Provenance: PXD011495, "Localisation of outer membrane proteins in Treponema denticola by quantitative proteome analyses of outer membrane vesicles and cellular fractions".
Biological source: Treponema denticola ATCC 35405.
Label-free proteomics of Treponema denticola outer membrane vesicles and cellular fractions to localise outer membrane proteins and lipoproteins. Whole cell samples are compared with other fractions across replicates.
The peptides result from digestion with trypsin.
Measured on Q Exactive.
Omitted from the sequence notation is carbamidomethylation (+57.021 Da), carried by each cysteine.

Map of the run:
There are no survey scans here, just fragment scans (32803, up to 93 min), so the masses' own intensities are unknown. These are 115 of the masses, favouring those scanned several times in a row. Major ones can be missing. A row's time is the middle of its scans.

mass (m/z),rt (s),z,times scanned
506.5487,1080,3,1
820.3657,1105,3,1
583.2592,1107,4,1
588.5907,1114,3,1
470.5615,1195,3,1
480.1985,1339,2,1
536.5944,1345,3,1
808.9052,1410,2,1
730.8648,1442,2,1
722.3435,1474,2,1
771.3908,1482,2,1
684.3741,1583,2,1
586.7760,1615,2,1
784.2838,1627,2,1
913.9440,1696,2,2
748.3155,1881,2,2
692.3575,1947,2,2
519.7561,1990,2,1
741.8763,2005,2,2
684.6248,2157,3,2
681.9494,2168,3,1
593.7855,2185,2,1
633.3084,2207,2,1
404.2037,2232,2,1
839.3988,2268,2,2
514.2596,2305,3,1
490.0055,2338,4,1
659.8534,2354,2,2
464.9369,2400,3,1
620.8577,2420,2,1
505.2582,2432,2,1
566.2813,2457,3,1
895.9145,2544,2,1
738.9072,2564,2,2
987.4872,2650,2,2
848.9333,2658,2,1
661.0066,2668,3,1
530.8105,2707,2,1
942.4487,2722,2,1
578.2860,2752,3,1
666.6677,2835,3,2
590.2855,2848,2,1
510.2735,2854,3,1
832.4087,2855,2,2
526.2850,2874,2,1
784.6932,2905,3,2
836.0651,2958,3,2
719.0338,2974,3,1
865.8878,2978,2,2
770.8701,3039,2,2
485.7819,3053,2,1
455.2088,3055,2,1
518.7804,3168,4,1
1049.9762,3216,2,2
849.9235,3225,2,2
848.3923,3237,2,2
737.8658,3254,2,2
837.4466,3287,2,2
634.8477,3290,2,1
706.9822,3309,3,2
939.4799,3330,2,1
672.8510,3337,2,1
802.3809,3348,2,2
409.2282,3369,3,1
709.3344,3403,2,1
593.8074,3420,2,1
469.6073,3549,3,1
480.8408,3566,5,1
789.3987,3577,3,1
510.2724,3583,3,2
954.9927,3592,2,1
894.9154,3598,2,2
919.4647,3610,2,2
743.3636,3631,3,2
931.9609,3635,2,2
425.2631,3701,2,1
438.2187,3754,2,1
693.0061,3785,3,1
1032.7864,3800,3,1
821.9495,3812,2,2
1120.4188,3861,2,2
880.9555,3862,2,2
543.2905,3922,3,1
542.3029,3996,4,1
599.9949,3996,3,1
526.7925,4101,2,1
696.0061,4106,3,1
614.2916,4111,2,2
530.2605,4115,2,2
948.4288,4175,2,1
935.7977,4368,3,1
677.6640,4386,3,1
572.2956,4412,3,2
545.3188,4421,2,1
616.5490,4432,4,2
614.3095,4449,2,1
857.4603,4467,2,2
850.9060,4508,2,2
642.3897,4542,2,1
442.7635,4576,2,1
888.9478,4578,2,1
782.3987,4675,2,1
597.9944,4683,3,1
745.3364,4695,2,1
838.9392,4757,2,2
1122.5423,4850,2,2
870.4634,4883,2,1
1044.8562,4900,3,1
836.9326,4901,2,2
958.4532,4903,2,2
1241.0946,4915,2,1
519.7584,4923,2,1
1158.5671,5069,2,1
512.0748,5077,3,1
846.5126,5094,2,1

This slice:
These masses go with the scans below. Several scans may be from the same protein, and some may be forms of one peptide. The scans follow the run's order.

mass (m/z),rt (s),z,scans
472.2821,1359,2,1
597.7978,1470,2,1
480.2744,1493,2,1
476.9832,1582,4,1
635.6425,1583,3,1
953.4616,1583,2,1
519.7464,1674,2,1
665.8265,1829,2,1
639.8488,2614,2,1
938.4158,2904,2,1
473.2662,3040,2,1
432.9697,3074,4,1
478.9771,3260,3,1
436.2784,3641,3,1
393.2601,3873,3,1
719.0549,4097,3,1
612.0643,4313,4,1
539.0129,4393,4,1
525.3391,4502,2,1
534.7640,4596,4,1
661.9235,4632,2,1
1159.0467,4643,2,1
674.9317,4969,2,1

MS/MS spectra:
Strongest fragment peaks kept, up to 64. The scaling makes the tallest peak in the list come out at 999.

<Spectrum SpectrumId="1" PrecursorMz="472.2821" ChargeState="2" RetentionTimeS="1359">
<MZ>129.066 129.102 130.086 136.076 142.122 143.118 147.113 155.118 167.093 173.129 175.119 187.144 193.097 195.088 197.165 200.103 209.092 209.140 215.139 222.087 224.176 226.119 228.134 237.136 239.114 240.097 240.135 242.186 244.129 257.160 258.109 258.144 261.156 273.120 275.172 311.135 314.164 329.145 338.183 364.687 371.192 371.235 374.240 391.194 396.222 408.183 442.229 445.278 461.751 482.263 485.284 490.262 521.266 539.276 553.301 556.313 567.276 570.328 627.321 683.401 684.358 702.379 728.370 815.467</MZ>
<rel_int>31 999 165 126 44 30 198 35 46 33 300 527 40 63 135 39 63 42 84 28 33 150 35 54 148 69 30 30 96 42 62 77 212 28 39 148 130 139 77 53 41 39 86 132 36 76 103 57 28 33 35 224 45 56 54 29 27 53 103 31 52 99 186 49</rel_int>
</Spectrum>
Labelled peaks: 147.113 y(1) +K; 261.156 y(2) +N; 374.240 y(3) +I; 445.278 y(4) +A; 702.379 y(6) +EQ; 815.467 y(7) +I; 242.186 b(2) +KI; 570.328 b(5) +EQA; 683.401 b(6) +I; 129.102 y(1)-18; 130.086 y(1)-17; 244.129 y(2)-17; 556.313 y(5)-17; 224.176 b(2)-18; 482.263 b(4)-17; 553.301 b(5)-17; 311.135 internal EQA-18; 329.145 internal EQA; 371.192 internal IEQ; 442.229 internal IEQA
Best hit: KIEQAINK
Posterior probability: 0.99
From: Anaerobic ribonucleoside-triphosphate reductase (nrdD, Q73N25)

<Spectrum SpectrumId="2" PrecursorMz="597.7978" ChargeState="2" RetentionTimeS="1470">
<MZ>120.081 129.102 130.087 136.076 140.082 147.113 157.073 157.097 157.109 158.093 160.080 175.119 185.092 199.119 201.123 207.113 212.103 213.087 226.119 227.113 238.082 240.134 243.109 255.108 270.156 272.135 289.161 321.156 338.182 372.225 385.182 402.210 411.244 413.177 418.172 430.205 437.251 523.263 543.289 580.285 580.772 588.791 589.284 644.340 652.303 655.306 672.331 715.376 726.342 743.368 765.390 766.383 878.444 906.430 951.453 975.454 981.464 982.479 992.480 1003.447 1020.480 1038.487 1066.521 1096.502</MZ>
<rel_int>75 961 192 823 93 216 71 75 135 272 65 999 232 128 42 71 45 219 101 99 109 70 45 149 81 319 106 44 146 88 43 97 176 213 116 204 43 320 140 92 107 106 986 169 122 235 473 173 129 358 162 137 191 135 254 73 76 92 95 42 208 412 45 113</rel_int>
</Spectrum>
Labelled peaks: 175.119 y(1) +R; 289.161 y(2) +N; 523.263 y(4) +AY; 652.303 y(5) +E; 765.390 y(6) +I; 951.453 y(8) +GE; 1038.487 y(9) +S; 430.205 b(4); 543.289 b(5) +I; 672.331 b(6) +E; 743.368 b(7) +A; 906.430 b(8) +Y; 1020.480 b(9) +N; 157.109 y(1)-18; 158.093 y(1)-17; 272.135 y(2)-17; 227.113 b(2)-17; 413.177 b(4)-17; 655.306 b(6)-17; 726.342 b(7)-17; 1003.447 b(9)-17; 402.210 a(4); 644.340 a(6); 715.376 a(7); 992.480 a(9); 588.791 precursor-18^2; 589.284 precursor-17^2; 136.076 immonium Y
Best hit: RSGEIEAYNR
Posterior probability: 0.99
From: Anaerobic ribonucleoside-triphosphate reductase (nrdD, Q73N25)

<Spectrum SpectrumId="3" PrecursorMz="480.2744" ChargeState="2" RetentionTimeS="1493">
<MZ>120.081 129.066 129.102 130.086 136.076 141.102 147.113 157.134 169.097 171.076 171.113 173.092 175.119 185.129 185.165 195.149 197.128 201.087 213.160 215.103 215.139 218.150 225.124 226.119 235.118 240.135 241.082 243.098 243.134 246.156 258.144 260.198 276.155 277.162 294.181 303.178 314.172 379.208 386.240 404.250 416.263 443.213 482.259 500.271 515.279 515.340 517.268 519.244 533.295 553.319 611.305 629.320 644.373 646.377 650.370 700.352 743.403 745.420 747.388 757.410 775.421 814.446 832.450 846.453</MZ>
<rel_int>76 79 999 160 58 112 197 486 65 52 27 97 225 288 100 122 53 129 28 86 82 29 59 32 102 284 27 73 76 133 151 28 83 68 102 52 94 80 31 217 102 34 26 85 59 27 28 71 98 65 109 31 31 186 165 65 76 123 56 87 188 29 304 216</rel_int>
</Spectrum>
Labelled peaks: 147.113 y(1) +K; 276.155 y(2) +E; 404.250 y(3) +K; 533.295 y(4) +E; 646.377 y(5) +L; 775.421 y(6) +E; 846.453 y(7) +A; 185.129 b(2) +LA; 314.172 b(3) +E; 129.102 y(1)-18; 130.086 y(1)-17; 258.144 y(2)-18; 386.240 y(3)-18; 515.279 y(4)-18; 757.410 y(6)-18; 379.208 y(6)-18^2; 157.134 a(2); 443.213 internal AELE; 500.271 internal ELEK
Best hit: LAELEKEK
Posterior probability: 0.99
From: Anaerobic ribonucleoside-triphosphate reductase (nrdD, Q73N25)

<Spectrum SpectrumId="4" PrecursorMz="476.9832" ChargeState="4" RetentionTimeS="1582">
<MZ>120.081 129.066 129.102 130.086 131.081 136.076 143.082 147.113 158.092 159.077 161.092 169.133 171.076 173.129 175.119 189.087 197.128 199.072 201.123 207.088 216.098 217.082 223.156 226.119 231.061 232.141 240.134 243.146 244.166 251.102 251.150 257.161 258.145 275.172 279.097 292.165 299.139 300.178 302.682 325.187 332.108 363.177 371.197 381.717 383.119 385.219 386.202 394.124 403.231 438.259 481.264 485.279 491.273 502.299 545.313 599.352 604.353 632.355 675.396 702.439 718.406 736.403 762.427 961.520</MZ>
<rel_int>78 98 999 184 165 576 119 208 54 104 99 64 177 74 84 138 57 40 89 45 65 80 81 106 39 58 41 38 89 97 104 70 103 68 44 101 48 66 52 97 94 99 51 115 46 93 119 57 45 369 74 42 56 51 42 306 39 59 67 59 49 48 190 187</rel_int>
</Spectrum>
Labelled peaks: 147.113 y(1) +K; 275.172 y(2) +Q; 403.231 y(3) +Q; 502.299 y(4) +V; 599.352 y(5) +P; 300.178 y(5)^2; 736.403 y(6) +H; 961.520 y(8) +PQ; 481.264 y(8)^2; 545.313 y(9)^2 +K; 159.077 b(2) +AS; 129.102 y(1)-18; 130.086 y(1)-17; 257.161 y(2)-18; 258.145 y(2)-17; 385.219 y(3)-18; 386.202 y(3)-17; 485.279 y(4)-17; 131.081 a(2); 325.187 internal PVQ; 332.108 internal TDD; 363.177 internal PQH; 394.124 internal DDY; 491.273 internal KPQH; 136.076 immonium Y
Best hit: ASTDDYYKPQHPVQQK
Posterior probability: 0.99
From: Asparaginase (TDE_0198, Q73R93)

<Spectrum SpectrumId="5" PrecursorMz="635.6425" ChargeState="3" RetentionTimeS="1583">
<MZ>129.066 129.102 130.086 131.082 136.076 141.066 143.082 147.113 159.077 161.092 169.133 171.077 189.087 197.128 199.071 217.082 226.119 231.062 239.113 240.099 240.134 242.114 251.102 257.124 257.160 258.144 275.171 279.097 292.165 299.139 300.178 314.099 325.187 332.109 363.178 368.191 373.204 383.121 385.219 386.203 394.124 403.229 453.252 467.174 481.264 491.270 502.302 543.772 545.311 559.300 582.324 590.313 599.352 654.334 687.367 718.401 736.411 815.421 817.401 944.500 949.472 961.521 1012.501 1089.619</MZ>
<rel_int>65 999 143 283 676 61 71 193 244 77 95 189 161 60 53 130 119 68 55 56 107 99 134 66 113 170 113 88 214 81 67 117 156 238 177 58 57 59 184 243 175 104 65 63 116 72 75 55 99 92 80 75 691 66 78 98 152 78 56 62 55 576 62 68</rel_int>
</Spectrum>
The same neutral mass as scan 4, in a different charge state and at about the same time. Shared peaks include that scan's y(3), y(4), y(5), y(5)^2, y(6), y(8), y(8)^2 and y(9)^2.
Labelled peaks: 147.113 y(1) +K; 275.171 y(2) +Q; 403.229 y(3) +Q; 502.302 y(4) +V; 599.352 y(5) +P; 300.178 y(5)^2; 736.411 y(6) +H; 961.521 y(8) +PQ; 481.264 y(8)^2; 1089.619 y(9) +K; 545.311 y(9)^2; 159.077 b(2) +AS; 129.102 y(1)-18; 130.086 y(1)-17; 257.160 y(2)-18; 258.144 y(2)-17; 385.219 y(3)-18; 386.203 y(3)-17; 582.324 y(5)-17; 944.500 y(8)-17; 141.066 b(2)-18; 242.114 b(3)-18; 131.082 a(2); 161.092 internal ST-28; 169.133 internal PV-28; 171.077 internal ST-18; 189.087 internal ST; 197.128 internal PV; 199.071 internal TD-18; 217.082 internal TD; 226.119 internal PQ; 231.062 internal DD; 251.102 internal DY-28; 257.124 internal QQ; 279.097 internal DY; 292.165 internal YK; 314.099 internal TDD-18; 325.187 internal PVQ; 332.109 internal TDD; 363.178 internal PQH; 394.124 internal DDY; 491.270 internal KPQH; 559.300 internal PQHPV; 136.076 immonium Y
Best hit: ASTDDYYKPQHPVQQK
Posterior probability: 0.99
From: Asparaginase (TDE_0198, Q73R93)

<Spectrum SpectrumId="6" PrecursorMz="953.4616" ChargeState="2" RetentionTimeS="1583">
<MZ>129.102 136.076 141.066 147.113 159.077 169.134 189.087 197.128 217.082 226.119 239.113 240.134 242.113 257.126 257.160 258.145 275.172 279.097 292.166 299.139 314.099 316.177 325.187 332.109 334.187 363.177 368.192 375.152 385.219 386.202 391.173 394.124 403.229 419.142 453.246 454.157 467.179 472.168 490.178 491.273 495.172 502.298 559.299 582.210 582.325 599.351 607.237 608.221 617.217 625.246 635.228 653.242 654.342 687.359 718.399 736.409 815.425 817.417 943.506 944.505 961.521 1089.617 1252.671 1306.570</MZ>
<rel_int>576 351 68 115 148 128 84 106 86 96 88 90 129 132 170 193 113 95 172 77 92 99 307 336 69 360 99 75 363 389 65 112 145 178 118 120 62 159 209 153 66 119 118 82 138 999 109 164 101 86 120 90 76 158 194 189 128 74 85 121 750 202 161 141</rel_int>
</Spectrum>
Labelled peaks: 147.113 y(1) +K; 275.172 y(2) +Q; 403.229 y(3) +Q; 502.298 y(4) +V; 599.351 y(5) +P; 736.409 y(6) +H; 961.521 y(8) +PQ; 1089.617 y(9) +K; 1252.671 y(10) +Y; 159.077 b(2) +AS; 375.152 b(4) +TD; 490.178 b(5) +D; 653.242 b(6) +Y; 1306.570 b(11); 129.102 y(1)-18; 257.160 y(2)-18; 258.145 y(2)-17; 385.219 y(3)-18; 386.202 y(3)-17; 582.325 y(5)-17; 141.066 b(2)-18; 242.113 b(3)-18; 472.168 b(5)-18; 635.228 b(6)-18; 625.246 a(6); 169.134 internal PV-28; 189.087 internal ST; 197.128 internal PV; 217.082 internal TD; 226.119 internal PQ; 257.126 internal QQ; 279.097 internal DY; 292.166 internal YK; 314.099 internal TDD-18; 325.187 internal PVQ; 332.109 internal TDD; 334.187 internal HPV; 363.177 internal PQH; 394.124 internal DDY; 419.142 internal STDD; 453.246 internal PVQQ; 491.273 internal KPQH; 495.172 internal TDDY; 559.299 internal PQHPV; 687.359 internal PQHPVQ; 136.076 immonium Y
Best hit: ASTDDYYKPQHPVQQK selected as M+1
Posterior probability: 0.99
From: Asparaginase (TDE_0198, Q73R93)

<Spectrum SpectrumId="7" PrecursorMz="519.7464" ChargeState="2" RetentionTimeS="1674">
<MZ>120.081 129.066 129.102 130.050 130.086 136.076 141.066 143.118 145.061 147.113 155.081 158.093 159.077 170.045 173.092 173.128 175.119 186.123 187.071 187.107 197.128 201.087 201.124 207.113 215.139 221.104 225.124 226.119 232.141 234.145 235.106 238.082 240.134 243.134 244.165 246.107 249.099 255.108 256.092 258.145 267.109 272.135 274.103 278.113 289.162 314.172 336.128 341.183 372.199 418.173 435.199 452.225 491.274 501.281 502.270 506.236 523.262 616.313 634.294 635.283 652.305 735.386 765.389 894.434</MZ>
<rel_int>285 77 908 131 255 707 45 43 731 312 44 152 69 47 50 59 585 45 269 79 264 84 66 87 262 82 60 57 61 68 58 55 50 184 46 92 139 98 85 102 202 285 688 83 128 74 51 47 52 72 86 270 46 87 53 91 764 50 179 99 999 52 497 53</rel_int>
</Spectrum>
Compared with scan 2, the neutral mass is about 156.10 Da lighter. Shared peaks include scan 2's y(1), y(2), y(4), y(5) and y(6). Shifted by that mass: that scan's b(4) to 274.103 (b(3) here).
Labelled peaks: 175.119 y(1) +R; 289.162 y(2) +N; 452.225 y(3) +Y; 523.262 y(4) +A; 652.305 y(5) +E; 765.389 y(6) +I; 894.434 y(7) +E; 145.061 b(2) +SG; 274.103 b(3) +E; 158.093 y(1)-17; 272.135 y(2)-17; 435.199 y(3)-17; 506.236 y(4)-17; 634.294 y(5)-18; 635.283 y(5)-17; 256.092 b(3)-18; 246.107 a(3); 159.077 internal GE-28; 173.092 internal EA-28; 187.071 internal GE; 201.087 internal EA; 207.113 internal AY-28; 215.139 internal EI-28; 225.124 internal EI-18; 235.106 internal AY; 243.134 internal EI; 278.113 internal YN; 314.172 internal IEA; 136.076 immonium Y
Best hit: SGEIEAYNR
Posterior probability: 0.99
From: Anaerobic ribonucleoside-triphosphate reductase (nrdD, Q73N25)

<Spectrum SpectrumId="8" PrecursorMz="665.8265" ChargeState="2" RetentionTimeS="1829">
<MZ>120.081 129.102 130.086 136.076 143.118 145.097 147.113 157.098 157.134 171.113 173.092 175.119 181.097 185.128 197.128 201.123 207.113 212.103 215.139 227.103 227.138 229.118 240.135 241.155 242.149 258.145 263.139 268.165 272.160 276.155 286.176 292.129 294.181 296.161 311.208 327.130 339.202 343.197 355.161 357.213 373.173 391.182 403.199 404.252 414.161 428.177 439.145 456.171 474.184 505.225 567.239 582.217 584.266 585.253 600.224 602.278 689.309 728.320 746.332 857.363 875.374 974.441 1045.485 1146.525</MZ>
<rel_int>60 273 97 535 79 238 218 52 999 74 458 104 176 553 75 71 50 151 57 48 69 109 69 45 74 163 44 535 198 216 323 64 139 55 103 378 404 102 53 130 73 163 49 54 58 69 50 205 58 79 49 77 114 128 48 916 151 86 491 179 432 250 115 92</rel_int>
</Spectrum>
Labelled peaks: 147.113 y(1) +K; 276.155 y(2) +E; 391.182 y(3) +D; 505.225 y(4) +N; 602.278 y(5) +P; 689.309 y(6) +S; 746.332 y(7) +G; 875.374 y(8) +E; 974.441 y(9) +V; 1045.485 y(10) +A; 1146.525 y(11) +T; 185.128 b(2) +AI; 286.176 b(3) +T; 357.213 b(4) +A; 129.102 y(1)-18; 130.086 y(1)-17; 258.145 y(2)-18; 373.173 y(3)-18; 584.266 y(5)-18; 585.253 y(5)-17; 728.320 y(7)-18; 857.363 y(8)-18; 268.165 b(3)-18; 339.202 b(4)-18; 157.134 a(2); 143.118 internal AV-28; 145.097 internal TA-28; 171.113 internal AV; 173.092 internal TA; 197.128 internal IT-18; 201.123 internal VE-28; 212.103 internal PN; 215.139 internal IT; 229.118 internal VE; 272.160 internal TAV; 327.130 internal PND; 414.161 internal SPND; 456.171 internal PNDE
Best hit: AITAVEGSPNDEK
Posterior probability: 0.99
From: Anaerobic ribonucleoside-triphosphate reductase (nrdD, Q73N25)

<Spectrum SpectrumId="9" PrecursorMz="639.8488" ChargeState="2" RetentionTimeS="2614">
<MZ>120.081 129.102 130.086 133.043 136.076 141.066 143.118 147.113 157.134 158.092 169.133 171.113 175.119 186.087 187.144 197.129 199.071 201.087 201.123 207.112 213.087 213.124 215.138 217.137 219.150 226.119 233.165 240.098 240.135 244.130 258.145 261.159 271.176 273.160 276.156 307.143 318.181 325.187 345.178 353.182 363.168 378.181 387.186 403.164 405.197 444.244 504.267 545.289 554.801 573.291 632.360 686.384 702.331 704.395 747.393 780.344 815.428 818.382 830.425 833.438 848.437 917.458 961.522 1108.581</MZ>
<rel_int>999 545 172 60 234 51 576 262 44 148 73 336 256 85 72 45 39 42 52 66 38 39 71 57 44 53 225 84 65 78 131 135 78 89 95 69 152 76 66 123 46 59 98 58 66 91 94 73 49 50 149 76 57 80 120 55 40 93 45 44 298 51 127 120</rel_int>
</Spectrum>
Labelled peaks: 147.113 y(1) +K; 276.156 y(2) +E; 405.197 y(3) +E; 504.267 y(4) +V; 632.360 y(5) +K; 747.393 y(6) +D; 848.437 y(7) +T; 961.522 y(8) +L; 1108.581 y(9) +F; 554.801 y(9)^2; 171.113 b(2) +AV; 318.181 b(3) +F; 129.102 y(1)-18; 130.086 y(1)-17; 258.145 y(2)-18; 387.186 y(3)-18; 830.425 y(7)-18; 143.118 a(2); 187.144 internal LT-28; 197.129 internal LT-18; 215.138 internal LT; 233.165 internal FL-28; 244.130 internal DK; 261.159 internal FL; 345.178 internal TDK; 444.244 internal TDKV; 120.081 immonium F
Best hit: AVFLTDKVEEK
Posterior probability: 0.99
From: Anaerobic ribonucleoside-triphosphate reductase (nrdD, Q73N25)

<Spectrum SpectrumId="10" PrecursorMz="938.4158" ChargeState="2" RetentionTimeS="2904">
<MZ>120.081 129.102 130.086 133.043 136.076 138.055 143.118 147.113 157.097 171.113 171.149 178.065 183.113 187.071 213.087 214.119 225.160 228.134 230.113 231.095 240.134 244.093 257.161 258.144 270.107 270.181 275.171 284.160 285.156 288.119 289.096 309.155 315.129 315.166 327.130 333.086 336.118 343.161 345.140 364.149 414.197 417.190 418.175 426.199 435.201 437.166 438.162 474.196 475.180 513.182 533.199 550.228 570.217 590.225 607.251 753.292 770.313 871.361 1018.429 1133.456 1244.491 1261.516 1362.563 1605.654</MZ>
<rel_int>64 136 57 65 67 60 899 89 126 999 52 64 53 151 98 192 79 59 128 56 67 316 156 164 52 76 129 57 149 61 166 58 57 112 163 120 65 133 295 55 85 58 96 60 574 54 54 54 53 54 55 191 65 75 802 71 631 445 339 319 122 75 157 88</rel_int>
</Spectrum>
Labelled peaks: 147.113 y(1) +K; 275.171 y(2) +Q; 435.201 y(3) +C; 550.228 y(4) +D; 607.251 y(5) +G; 770.313 y(6) +Y; 871.361 y(7) +T; 1018.429 y(8) +F; 1133.456 y(9) +D; 1261.516 y(10) +Q; 1362.563 y(11) +T; 1605.654 y(14) +GGE; 171.113 b(2) +AV; 270.181 b(3) +V; 129.102 y(1)-18; 130.086 y(1)-17; 257.161 y(2)-18; 258.144 y(2)-17; 417.190 y(3)-18; 418.175 y(3)-17; 533.199 y(4)-17; 590.225 y(5)-17; 753.292 y(6)-17; 1244.491 y(10)-17; 143.118 a(2); 157.097 internal VG; 187.071 internal GE; 213.087 internal ET-18; 214.119 internal VGG; 230.113 internal TQ; 231.095 internal ET; 244.093 internal QD; 270.107 internal GET-18; 288.119 internal GET; 289.096 internal CQ; 327.130 internal TQD-18; 333.086 internal GDC; 336.118 internal YGD; 343.161 internal VGGE; 345.140 internal TQD; 364.149 internal DFT; 437.166 internal TYGD; 120.081 immonium F; 133.043 immonium C(cam); 136.076 immonium Y
Best hit: AVVGGETQDFTYGDCQK selected as M+1
Posterior probability: 0.99
From: Anaerobic ribonucleoside-triphosphate reductase (nrdD, Q73N25)

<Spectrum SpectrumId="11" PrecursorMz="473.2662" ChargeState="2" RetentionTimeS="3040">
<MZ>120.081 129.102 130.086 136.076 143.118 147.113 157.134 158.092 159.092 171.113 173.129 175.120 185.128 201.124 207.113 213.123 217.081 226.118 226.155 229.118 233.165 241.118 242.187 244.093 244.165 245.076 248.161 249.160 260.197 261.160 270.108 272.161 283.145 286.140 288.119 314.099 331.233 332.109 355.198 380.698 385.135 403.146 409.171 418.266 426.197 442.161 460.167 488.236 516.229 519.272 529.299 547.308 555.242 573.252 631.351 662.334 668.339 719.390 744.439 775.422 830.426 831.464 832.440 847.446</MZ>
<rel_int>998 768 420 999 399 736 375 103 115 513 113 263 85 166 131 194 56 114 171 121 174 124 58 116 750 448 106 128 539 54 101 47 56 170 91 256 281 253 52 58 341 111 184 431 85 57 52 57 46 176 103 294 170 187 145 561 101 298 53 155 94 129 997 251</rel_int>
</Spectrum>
Labelled peaks: 147.113 y(1) +K; 260.197 y(2) +L; 331.233 y(3) +A; 418.266 y(4) +S; 547.308 y(5) +E; 662.334 y(6) +D; 775.422 y(7) +L; 832.440 y(8) +G; 171.113 b(2) +IG; 129.102 y(1)-18; 130.086 y(1)-17; 242.187 y(2)-18; 201.124 y(4)-17^2; 529.299 y(5)-18; 143.118 a(2); 270.108 internal ESA-18; 272.161 internal SAL; 286.140 internal GLD; 288.119 internal ESA; 314.099 internal DES-18; 332.109 internal DES; 403.146 internal DESA
Best hit: IGLDESALK
Posterior probability: 0.99
From: Asparaginase (TDE_0198, Q73R93)

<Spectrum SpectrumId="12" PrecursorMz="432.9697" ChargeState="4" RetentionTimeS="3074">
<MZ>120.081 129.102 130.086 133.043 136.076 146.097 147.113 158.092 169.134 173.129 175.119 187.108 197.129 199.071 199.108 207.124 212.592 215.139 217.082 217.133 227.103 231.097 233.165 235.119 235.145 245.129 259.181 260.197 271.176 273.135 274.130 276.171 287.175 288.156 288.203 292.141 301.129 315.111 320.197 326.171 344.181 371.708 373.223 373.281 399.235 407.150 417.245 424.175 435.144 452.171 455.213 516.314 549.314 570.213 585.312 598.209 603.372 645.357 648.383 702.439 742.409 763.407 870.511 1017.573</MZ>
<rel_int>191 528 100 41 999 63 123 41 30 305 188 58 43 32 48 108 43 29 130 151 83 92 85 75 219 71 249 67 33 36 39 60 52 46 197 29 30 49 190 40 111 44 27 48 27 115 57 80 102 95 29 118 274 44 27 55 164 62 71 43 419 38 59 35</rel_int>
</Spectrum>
Labelled peaks: 175.119 y(1) +R; 288.203 y(2) +L; 417.245 y(3) +E; 516.314 y(4) +V; 645.357 y(5) +E; 742.409 y(6) +P; 371.708 y(6)^2; 870.511 y(7) +K; 1017.573 y(8) +F; 315.111 b(3) +CGP; 452.171 b(4) +H; 158.092 y(1)-17; 271.176 y(2)-17; 399.235 y(3)-18; 133.043 a(1); 424.175 a(4); 292.141 internal GPH; 326.171 internal PEV; 373.223 internal PFK; 455.213 internal PEVE; 120.081 immonium F; 136.076 immonium Y
Best hit: CGPHYPFKPEVELR
Posterior probability: 0.99
From: Asparaginase (TDE_0198, Q73R93)

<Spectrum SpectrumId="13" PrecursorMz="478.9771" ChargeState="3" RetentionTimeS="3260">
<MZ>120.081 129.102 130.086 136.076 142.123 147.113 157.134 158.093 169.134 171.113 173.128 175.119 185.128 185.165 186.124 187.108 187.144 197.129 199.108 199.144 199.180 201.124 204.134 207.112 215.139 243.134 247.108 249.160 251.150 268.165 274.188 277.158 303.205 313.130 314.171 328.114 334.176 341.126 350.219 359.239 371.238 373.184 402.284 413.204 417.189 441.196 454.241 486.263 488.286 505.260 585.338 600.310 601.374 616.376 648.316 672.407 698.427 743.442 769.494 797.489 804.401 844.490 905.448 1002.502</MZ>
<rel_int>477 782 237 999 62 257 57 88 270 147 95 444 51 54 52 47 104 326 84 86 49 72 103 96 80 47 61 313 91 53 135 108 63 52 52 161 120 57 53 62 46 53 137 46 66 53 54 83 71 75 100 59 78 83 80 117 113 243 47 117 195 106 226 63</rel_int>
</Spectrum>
Labelled peaks: 147.113 y(1) +K; 373.184 b(3) +TRD; 486.263 b(4) +I; 585.338 b(5) +V; 698.427 b(6) +L; 797.489 b(7) +V; 129.102 y(1)-18; 130.086 y(1)-17; 769.494 a(7)
Best hit: TRDIVLVHLLKK
Posterior probability: 0.85
From: Asparaginase (TDE_0198, Q73R93)
Another precursor seems to contribute: LTAALELAR, 2+, precursor 479.29. Ions: 175.119 y(1); 215.139 b(2); 359.239 y(3); 488.286 y(4); 672.407 y(6); 743.442 y(7); 844.490 y(8)

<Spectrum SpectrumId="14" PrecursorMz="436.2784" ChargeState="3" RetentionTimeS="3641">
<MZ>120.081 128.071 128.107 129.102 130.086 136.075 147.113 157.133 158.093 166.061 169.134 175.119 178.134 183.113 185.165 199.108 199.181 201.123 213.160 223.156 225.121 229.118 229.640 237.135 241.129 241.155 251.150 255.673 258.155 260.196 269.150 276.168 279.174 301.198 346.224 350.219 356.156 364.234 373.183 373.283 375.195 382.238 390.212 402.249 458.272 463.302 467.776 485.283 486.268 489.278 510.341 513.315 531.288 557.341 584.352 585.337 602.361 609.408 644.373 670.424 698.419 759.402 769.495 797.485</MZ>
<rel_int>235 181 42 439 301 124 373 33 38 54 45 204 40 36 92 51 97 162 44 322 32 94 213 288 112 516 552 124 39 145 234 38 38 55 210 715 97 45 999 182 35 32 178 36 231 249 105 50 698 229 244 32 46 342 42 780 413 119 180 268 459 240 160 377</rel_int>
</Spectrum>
Compared with scan 13, the neutral mass is about 128.10 Da lighter. Shared peaks include scan 13's b(3), b(4), b(5), b(6), b(7) and y(1).
Labelled peaks: 147.113 y(1) +K; 260.196 y(2) +L; 373.283 y(3) +L; 510.341 y(4) +H; 255.673 y(4)^2; 609.408 y(5) +V; 258.155 b(2) +TR; 373.183 b(3) +D; 486.268 b(4) +I; 585.337 b(5) +V; 698.419 b(6) +L; 797.485 b(7) +V; 467.776 b(8)^2 +H; 129.102 y(1)-18; 130.086 y(1)-17; 241.129 b(2)-17; 356.156 b(3)-17; 458.272 a(4); 557.341 a(5); 670.424 a(6); 769.495 a(7); 350.219 internal LVH; 364.234 internal HLL; 463.302 internal LVHL
Best hit: TRDIVLVHLLK
Posterior probability: 0.99
From: Asparaginase (TDE_0198, Q73R93)

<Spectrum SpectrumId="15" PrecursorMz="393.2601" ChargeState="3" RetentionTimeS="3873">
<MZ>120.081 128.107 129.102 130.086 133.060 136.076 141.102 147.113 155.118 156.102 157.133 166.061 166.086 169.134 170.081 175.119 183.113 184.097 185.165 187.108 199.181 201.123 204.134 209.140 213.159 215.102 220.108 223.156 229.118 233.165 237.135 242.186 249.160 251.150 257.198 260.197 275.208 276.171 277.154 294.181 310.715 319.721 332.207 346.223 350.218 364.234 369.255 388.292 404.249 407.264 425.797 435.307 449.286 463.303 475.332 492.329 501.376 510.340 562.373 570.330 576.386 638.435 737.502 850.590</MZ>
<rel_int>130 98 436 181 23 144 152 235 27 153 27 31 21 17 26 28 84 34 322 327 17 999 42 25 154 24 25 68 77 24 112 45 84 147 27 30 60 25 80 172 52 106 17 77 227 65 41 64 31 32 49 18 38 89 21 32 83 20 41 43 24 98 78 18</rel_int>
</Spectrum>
Labelled peaks: 147.113 y(1) +K; 275.208 y(2) +K; 388.292 y(3) +L; 501.376 y(4) +L; 638.435 y(5) +H; 319.721 y(5)^2; 737.502 y(6) +V; 369.255 y(6)^2; 850.590 y(7) +L; 425.797 y(7)^2; 475.332 y(8)^2 +V; 229.118 b(2) +DI; 129.102 y(1)-18; 130.086 y(1)-17; 257.198 y(2)-18; 201.123 a(2); 350.218 internal LVH; 364.234 internal HLL; 449.286 internal VLVH; 463.303 internal LVHL; 492.329 internal HLLK
Best hit: DIVLVHLLKK
Posterior probability: 0.99
From: Asparaginase (TDE_0198, Q73R93)

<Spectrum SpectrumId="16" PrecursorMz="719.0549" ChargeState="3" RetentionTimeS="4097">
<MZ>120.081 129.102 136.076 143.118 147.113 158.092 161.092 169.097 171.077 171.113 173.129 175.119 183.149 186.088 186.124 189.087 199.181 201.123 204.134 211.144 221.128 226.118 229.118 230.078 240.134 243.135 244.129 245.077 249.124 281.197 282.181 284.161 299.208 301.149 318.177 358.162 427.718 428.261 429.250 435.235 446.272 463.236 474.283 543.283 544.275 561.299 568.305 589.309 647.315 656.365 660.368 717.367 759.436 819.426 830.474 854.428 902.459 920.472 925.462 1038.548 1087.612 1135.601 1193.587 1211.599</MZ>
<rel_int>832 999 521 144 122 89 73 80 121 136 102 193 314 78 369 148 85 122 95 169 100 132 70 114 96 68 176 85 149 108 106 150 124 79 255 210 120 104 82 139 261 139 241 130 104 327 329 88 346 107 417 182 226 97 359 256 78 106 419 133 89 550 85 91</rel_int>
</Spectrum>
Labelled peaks: 147.113 y(1) +K; 204.134 y(2) +G; 318.177 y(3) +N; 446.272 y(4) +K; 561.299 y(5) +D; 660.368 y(6) +V; 759.436 y(7) +V; 830.474 y(8) +A; 1087.612 y(11) +GSI; 186.124 b(2) +GK; 299.208 b(3) +I; 543.283 b(5) +ED; 656.365 b(6) +L; 819.426 b(7) +Y; 920.472 b(8) +T; 1211.599 b(11) +FGS; 129.102 y(1)-18; 301.149 y(3)-17; 428.261 y(4)-18; 429.250 y(4)-17; 544.275 y(5)-17; 169.097 b(2)-17; 281.197 b(3)-18; 282.181 b(3)-17; 902.459 b(8)-18; 1193.587 b(11)-18; 143.118 internal AV-28; 171.113 internal AV; 173.129 internal SI-28; 201.123 internal SI; 221.128 internal TF-28; 229.118 internal DL; 243.135 internal IE; 244.129 internal DK; 245.077 internal ED; 249.124 internal TF; 358.162 internal IED; 120.081 immonium F; 136.076 immonium Y
Best hit: GKIEDLYTFGSIAVVDKNGK selected as M+1
Posterior probability: 0.99
From: Asparaginase (TDE_0198, Q73R93)

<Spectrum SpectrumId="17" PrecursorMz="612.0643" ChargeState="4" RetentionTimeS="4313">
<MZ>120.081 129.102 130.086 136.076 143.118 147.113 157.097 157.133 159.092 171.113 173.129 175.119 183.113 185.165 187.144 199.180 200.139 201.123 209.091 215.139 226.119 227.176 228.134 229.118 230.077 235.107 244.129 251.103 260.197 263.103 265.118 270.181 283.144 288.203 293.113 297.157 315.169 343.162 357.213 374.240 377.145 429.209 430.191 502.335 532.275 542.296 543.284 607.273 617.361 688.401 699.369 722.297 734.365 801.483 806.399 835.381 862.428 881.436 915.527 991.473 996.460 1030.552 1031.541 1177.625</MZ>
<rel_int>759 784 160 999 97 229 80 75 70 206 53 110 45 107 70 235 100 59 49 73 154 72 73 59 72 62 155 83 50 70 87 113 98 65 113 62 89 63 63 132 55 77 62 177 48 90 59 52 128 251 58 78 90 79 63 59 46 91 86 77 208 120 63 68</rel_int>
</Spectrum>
Labelled peaks: 147.113 y(1) +K; 260.197 y(2) +I; 374.240 y(3) +N; 502.335 y(4) +K; 617.361 y(5) +D; 688.401 y(6) +A; 801.483 y(7) +L; 915.527 y(8) +N; 1030.552 y(9) +D; 1177.625 y(10) +F; 171.113 b(2) +LG; 270.181 b(3) +V; 129.102 y(1)-18; 130.086 y(1)-17; 357.213 y(3)-17; 143.118 a(2); 157.097 internal GV; 200.139 internal KA; 201.123 internal ID-28; 228.134 internal NL; 229.118 internal ID; 230.077 internal DN; 235.107 internal FD-28; 244.129 internal DK; 263.103 internal FD; 265.118 internal YE-28; 293.113 internal YE; 315.169 internal DKA; 343.162 internal DNL; 377.145 internal FDN; 429.209 internal ADKN; 430.191 internal DKAD; 120.081 immonium F; 136.076 immonium Y
Best hit: LGVIDKADYEYFDNLADKNIK selected as M+1
Posterior probability: 0.99
From: Asparaginase (TDE_0198, Q73R93)

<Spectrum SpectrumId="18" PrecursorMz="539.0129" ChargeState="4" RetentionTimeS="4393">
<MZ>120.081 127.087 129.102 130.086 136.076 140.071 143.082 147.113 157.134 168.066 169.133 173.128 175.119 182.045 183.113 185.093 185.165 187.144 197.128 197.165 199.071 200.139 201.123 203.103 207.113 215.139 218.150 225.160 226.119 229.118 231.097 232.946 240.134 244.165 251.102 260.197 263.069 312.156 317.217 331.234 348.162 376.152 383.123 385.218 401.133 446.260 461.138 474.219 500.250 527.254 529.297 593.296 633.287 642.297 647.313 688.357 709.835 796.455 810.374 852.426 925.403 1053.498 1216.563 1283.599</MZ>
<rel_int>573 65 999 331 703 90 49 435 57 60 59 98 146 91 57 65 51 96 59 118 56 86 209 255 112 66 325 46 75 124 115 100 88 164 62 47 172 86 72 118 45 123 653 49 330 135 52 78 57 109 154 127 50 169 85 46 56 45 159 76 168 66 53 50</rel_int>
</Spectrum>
Labelled peaks: 147.113 y(1) +K; 218.150 y(2) +A; 331.234 y(3) +I; 446.260 y(4) +D; 593.296 y(5) +M[+15.9949]; 231.097 b(2) +TE; 474.219 b(4) +KD; 1283.599 b(10); 642.297 b(10)^2; 129.102 y(1)-18; 130.086 y(1)-17; 200.139 y(2)-18; 201.123 y(2)-17; 529.297 y(5)-64; 633.287 b(10)-18^2; 203.103 a(2); 376.152 internal LM[+15.9949]D; 385.218 internal DRL; 120.081 immonium F; 136.076 immonium Y
Best hit: TEKDYFDRLDYLM[+15.9949]DIAK selected as M+1
Posterior probability: 0.99
From: Anaerobic ribonucleoside-triphosphate reductase (nrdD, Q73N25)

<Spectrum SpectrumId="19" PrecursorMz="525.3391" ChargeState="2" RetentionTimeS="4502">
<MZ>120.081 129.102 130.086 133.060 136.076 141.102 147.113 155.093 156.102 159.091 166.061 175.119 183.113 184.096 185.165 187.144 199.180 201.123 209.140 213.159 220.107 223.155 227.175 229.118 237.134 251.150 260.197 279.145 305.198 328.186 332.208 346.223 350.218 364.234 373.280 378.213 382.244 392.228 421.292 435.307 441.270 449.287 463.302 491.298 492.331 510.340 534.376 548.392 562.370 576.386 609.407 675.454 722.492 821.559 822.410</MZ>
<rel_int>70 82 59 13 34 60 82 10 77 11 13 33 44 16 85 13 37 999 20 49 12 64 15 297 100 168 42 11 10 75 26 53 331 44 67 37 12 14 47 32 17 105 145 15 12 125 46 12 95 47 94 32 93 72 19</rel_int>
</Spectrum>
Compared with scan 15, the neutral mass is about 128.09 Da lighter. Recurring here: scan 15's b(2) and y(1). Moved by the same mass: that scan's y(3) to 260.197 (y(2) here), y(4) to 373.280 (y(3) here), y(5) to 510.340 (y(4) here), y(6) to 609.407 (y(5) here), y(7) to 722.492 (y(6) here).
Labelled peaks: 147.113 y(1) +K; 260.197 y(2) +L; 373.280 y(3) +L; 510.340 y(4) +H; 609.407 y(5) +V; 722.492 y(6) +L; 821.559 y(7) +V; 229.118 b(2) +DI; 328.186 b(3) +V; 441.270 b(4) +L; 129.102 y(1)-18; 130.086 y(1)-17; 492.331 y(4)-18; 201.123 a(2); 185.165 internal IV-28; 199.180 internal LL-28; 209.140 internal VH-28; 213.159 internal IV; 223.155 internal HL-28; 227.175 internal LL; 237.134 internal VH; 251.150 internal HL; 350.218 internal LVH; 364.234 internal HLL; 449.287 internal VLVH; 463.302 internal LVHL
Best hit: DIVLVHLLK
Posterior probability: 0.99
From: Asparaginase (TDE_0198, Q73R93)

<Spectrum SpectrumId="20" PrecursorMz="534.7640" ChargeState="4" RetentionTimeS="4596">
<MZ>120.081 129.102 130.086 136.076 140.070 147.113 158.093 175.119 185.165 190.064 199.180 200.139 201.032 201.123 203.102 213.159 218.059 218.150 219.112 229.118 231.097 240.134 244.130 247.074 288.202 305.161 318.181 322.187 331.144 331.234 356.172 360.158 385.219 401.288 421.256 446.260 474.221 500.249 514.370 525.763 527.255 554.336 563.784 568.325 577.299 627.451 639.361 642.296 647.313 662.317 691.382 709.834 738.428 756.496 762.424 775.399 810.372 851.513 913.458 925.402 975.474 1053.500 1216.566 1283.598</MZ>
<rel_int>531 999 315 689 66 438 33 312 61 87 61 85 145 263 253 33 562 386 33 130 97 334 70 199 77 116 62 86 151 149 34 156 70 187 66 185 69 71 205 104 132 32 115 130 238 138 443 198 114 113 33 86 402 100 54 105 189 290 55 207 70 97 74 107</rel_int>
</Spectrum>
Labelled peaks: 147.113 y(1) +K; 218.150 y(2) +A; 331.234 y(3) +I; 446.260 y(4) +D; 577.299 y(5) +M; 231.097 b(2) +TE; 474.221 b(4) +KD; 1283.598 b(10); 642.296 b(10)^2; 129.102 y(1)-18; 130.086 y(1)-17; 200.139 y(2)-18; 201.123 y(2)-17; 203.102 a(2); 360.158 internal LMD; 385.219 internal DRL; 500.249 internal DRLD; 120.081 immonium F; 136.076 immonium Y
Best hit: TEKDYFDRLDYLMDIAK
Posterior probability: 0.99
From: Anaerobic ribonucleoside-triphosphate reductase (nrdD, Q73N25)

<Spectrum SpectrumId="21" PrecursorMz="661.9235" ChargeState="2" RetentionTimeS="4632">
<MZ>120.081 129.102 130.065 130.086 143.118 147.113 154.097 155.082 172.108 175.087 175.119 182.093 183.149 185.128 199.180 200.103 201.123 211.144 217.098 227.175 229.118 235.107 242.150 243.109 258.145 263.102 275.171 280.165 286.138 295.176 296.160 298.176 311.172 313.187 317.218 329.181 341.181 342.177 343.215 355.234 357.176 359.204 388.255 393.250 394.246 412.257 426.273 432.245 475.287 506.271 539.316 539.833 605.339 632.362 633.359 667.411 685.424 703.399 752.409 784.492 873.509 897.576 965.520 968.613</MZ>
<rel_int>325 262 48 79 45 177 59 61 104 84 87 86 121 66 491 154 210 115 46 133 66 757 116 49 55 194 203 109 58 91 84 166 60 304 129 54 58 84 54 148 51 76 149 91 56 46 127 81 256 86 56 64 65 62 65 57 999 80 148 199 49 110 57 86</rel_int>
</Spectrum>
Labelled peaks: 147.113 y(1) +K; 275.171 y(3) +GA; 388.255 y(4) +L; 475.287 y(5) +S; 685.424 y(7) +PL; 343.215 y(7)^2; 784.492 y(8) +V; 897.576 y(9) +L; 968.613 y(10) +A; 227.175 b(2) +LI; 355.234 b(3) +Q; 426.273 b(4) +A; 129.102 y(1)-18; 130.086 y(1)-17; 201.123 y(2)-17; 258.145 y(3)-17; 667.411 y(7)-18; 539.833 y(11)-18^2; 199.180 a(2); 172.108 internal QA-28; 183.149 internal PL-28; 185.128 internal AL; 200.103 internal QA; 211.144 internal PL; 242.150 internal IQ; 280.165 internal PLS-18; 298.176 internal PLS; 313.187 internal IQA; 329.181 internal SLGA; 412.257 internal QALV; 539.316 internal PLSLGA
Best hit: LIQALVPLSLGAK
Posterior probability: 0.99
From: Asparaginase (TDE_0198, Q73R93)

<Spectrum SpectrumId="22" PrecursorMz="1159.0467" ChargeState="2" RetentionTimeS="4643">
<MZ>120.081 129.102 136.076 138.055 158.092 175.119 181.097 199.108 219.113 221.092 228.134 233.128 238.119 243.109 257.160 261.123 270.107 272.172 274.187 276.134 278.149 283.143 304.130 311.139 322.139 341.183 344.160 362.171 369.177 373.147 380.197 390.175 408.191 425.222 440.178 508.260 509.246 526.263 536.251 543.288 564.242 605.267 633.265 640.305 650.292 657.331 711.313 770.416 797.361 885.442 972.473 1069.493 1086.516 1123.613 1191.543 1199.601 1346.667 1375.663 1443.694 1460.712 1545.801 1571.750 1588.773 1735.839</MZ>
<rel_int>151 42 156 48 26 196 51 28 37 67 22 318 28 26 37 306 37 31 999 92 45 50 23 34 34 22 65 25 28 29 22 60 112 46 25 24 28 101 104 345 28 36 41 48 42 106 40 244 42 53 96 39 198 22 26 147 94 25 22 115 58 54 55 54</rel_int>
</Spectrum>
Labelled peaks: 175.119 y(1) +R; 274.187 y(2) +V; 543.288 y(5) +PGD; 657.331 y(6) +N; 770.416 y(7) +L; 885.442 y(8) +D; 972.473 y(9) +S; 1086.516 y(10) +N; 1199.601 y(11) +I; 1346.667 y(12) +F; 1460.712 y(13) +N; 1588.773 y(14) +Q; 1735.839 y(15) +F; 221.092 b(2) +YG; 322.139 b(3) +T; 158.092 y(1)-17; 257.160 y(2)-17; 526.263 y(5)-17; 640.305 y(6)-17; 1069.493 y(10)-17; 1443.694 y(13)-17; 1571.750 y(14)-17; 304.130 b(3)-18; 564.242 b(5)-18; 711.313 b(6)-18; 181.097 internal TP-18; 199.108 internal TP; 228.134 internal IN; 233.128 internal PY-28; 243.109 internal QN; 261.123 internal PY; 270.107 internal PGD; 276.134 internal FQ; 283.143 internal YF-28; 311.139 internal YF; 344.160 internal TPY-18; 362.171 internal TPY; 369.177 internal PGDV; 390.175 internal FQN; 408.191 internal PYF; 536.251 internal PYFQ; 650.292 internal PYFQN; 797.361 internal PYFQNF; 120.081 immonium F; 136.076 immonium Y
Best hit: YGTPYFQNFINSDLNPGDVR
Posterior probability: 0.99
From: Anaerobic ribonucleoside-triphosphate reductase (nrdD, Q73N25)

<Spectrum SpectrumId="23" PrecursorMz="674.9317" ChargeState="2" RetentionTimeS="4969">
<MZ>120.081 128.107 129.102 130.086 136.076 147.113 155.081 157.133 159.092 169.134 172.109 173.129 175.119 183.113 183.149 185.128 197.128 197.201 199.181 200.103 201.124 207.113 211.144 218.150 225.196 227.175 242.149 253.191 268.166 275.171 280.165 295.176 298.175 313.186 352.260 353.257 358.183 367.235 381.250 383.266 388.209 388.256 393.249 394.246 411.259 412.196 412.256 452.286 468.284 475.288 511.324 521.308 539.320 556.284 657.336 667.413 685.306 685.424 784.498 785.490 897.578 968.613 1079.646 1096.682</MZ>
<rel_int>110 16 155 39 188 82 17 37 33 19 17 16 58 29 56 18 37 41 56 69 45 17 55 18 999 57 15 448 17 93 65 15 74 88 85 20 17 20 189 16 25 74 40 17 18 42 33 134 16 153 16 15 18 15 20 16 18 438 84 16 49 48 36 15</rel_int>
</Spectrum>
Relative to scan 21, this peptide measures about 26.02 Da heavier. The peaks in common include scan 21's y(1), y(3), y(4), y(5), y(7), y(8), y(9) and y(10). Shifted by that mass: that scan's b(2) to 253.191, b(3) to 381.250, b(4) to 452.286.
Labelled peaks: 147.113 y(1) +K; 218.150 y(2) +A; 275.171 y(3) +G; 388.256 y(4) +L; 475.288 y(5) +S; 685.424 y(7) +PL; 784.498 y(8) +V; 897.578 y(9) +L; 968.613 y(10) +A; 1096.682 y(11) +Q; 253.191 b(2) +[+26.0157]-LI; 381.250 b(3) +Q; 452.286 b(4) +A; 129.102 y(1)-18; 130.086 y(1)-17; 201.124 y(2)-17; 667.413 y(7)-18; 1079.646 y(11)-17; 225.196 a(2); 353.257 a(3); 157.133 internal AL-28; 169.134 internal VP-28; 172.109 internal QA-28; 183.149 internal PL-28; 185.128 internal AL; 197.128 internal VP; 200.103 internal QA; 211.144 internal PL; 242.149 internal IQ; 280.165 internal PLS-18; 298.175 internal PLS; 313.186 internal IQA; 411.259 internal PLSL; 412.256 internal QALV; 468.284 internal PLSLG; 539.320 internal PLSLGA
Best hit: [+26.0157]-LIQALVPLSLGAK
Posterior probability: 0.90
From: Asparaginase (TDE_0198, Q73R93)

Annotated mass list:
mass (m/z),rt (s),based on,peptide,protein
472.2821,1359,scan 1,KIEQAINK,nrdD
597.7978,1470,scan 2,RSGEIEAYNR,nrdD
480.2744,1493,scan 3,LAELEKEK,nrdD
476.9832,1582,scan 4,ASTDDYYKPQHPVQQK,Asparaginase (Q73R93)
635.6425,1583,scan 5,ASTDDYYKPQHPVQQK,Asparaginase (Q73R93)
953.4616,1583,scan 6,ASTDDYYKPQHPVQQK selected as M+1,Asparaginase (Q73R93)
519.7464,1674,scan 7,SGEIEAYNR,nrdD
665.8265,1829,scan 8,AITAVEGSPNDEK,nrdD
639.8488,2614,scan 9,AVFLTDKVEEK,nrdD
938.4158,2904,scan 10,AVVGGETQDFTYGDCQK selected as M+1,nrdD
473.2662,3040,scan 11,IGLDESALK,Asparaginase (Q73R93)
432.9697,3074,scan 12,CGPHYPFKPEVELR,Asparaginase (Q73R93)
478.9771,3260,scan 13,TRDIVLVHLLKK,Asparaginase (Q73R93)
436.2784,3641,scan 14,TRDIVLVHLLK,Asparaginase (Q73R93)
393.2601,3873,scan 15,DIVLVHLLKK,Asparaginase (Q73R93)
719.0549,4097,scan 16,GKIEDLYTFGSIAVVDKNGK selected as M+1,Asparaginase (Q73R93)
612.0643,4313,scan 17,LGVIDKADYEYFDNLADKNIK selected as M+1,Asparaginase (Q73R93)
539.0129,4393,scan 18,TEKDYFDRLDYLM[+15.9949]DIAK selected as M+1,nrdD
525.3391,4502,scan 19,DIVLVHLLK,Asparaginase (Q73R93)
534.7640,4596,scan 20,TEKDYFDRLDYLMDIAK,nrdD
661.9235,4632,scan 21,LIQALVPLSLGAK,Asparaginase (Q73R93)
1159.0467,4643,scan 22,YGTPYFQNFINSDLNPGDVR,nrdD
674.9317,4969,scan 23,[+26.0157]-LIQALVPLSLGAK,Asparaginase (Q73R93)

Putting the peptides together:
- Scans 1, 2, 3, 7, 8, 9, 10, 18, 20 and 22: 9 peptides of Anaerobic ribonucleoside-triphosphate reductase (nrdD, Q73N25). These scans cover residues 35-44, 46-77, 321-337, 390-409, 455-471 and 691-698 of its 708 residues.
- Scans 4, 5, 6, 11, 12, 13, 14, 15, 16, 17, 19, 21 and 23: 10 peptides of Asparaginase (TDE_0198, Q73R93). These scans cover residues 10-29, 49-61, 95-117, 148-163 and 283-315 of its 329 residues.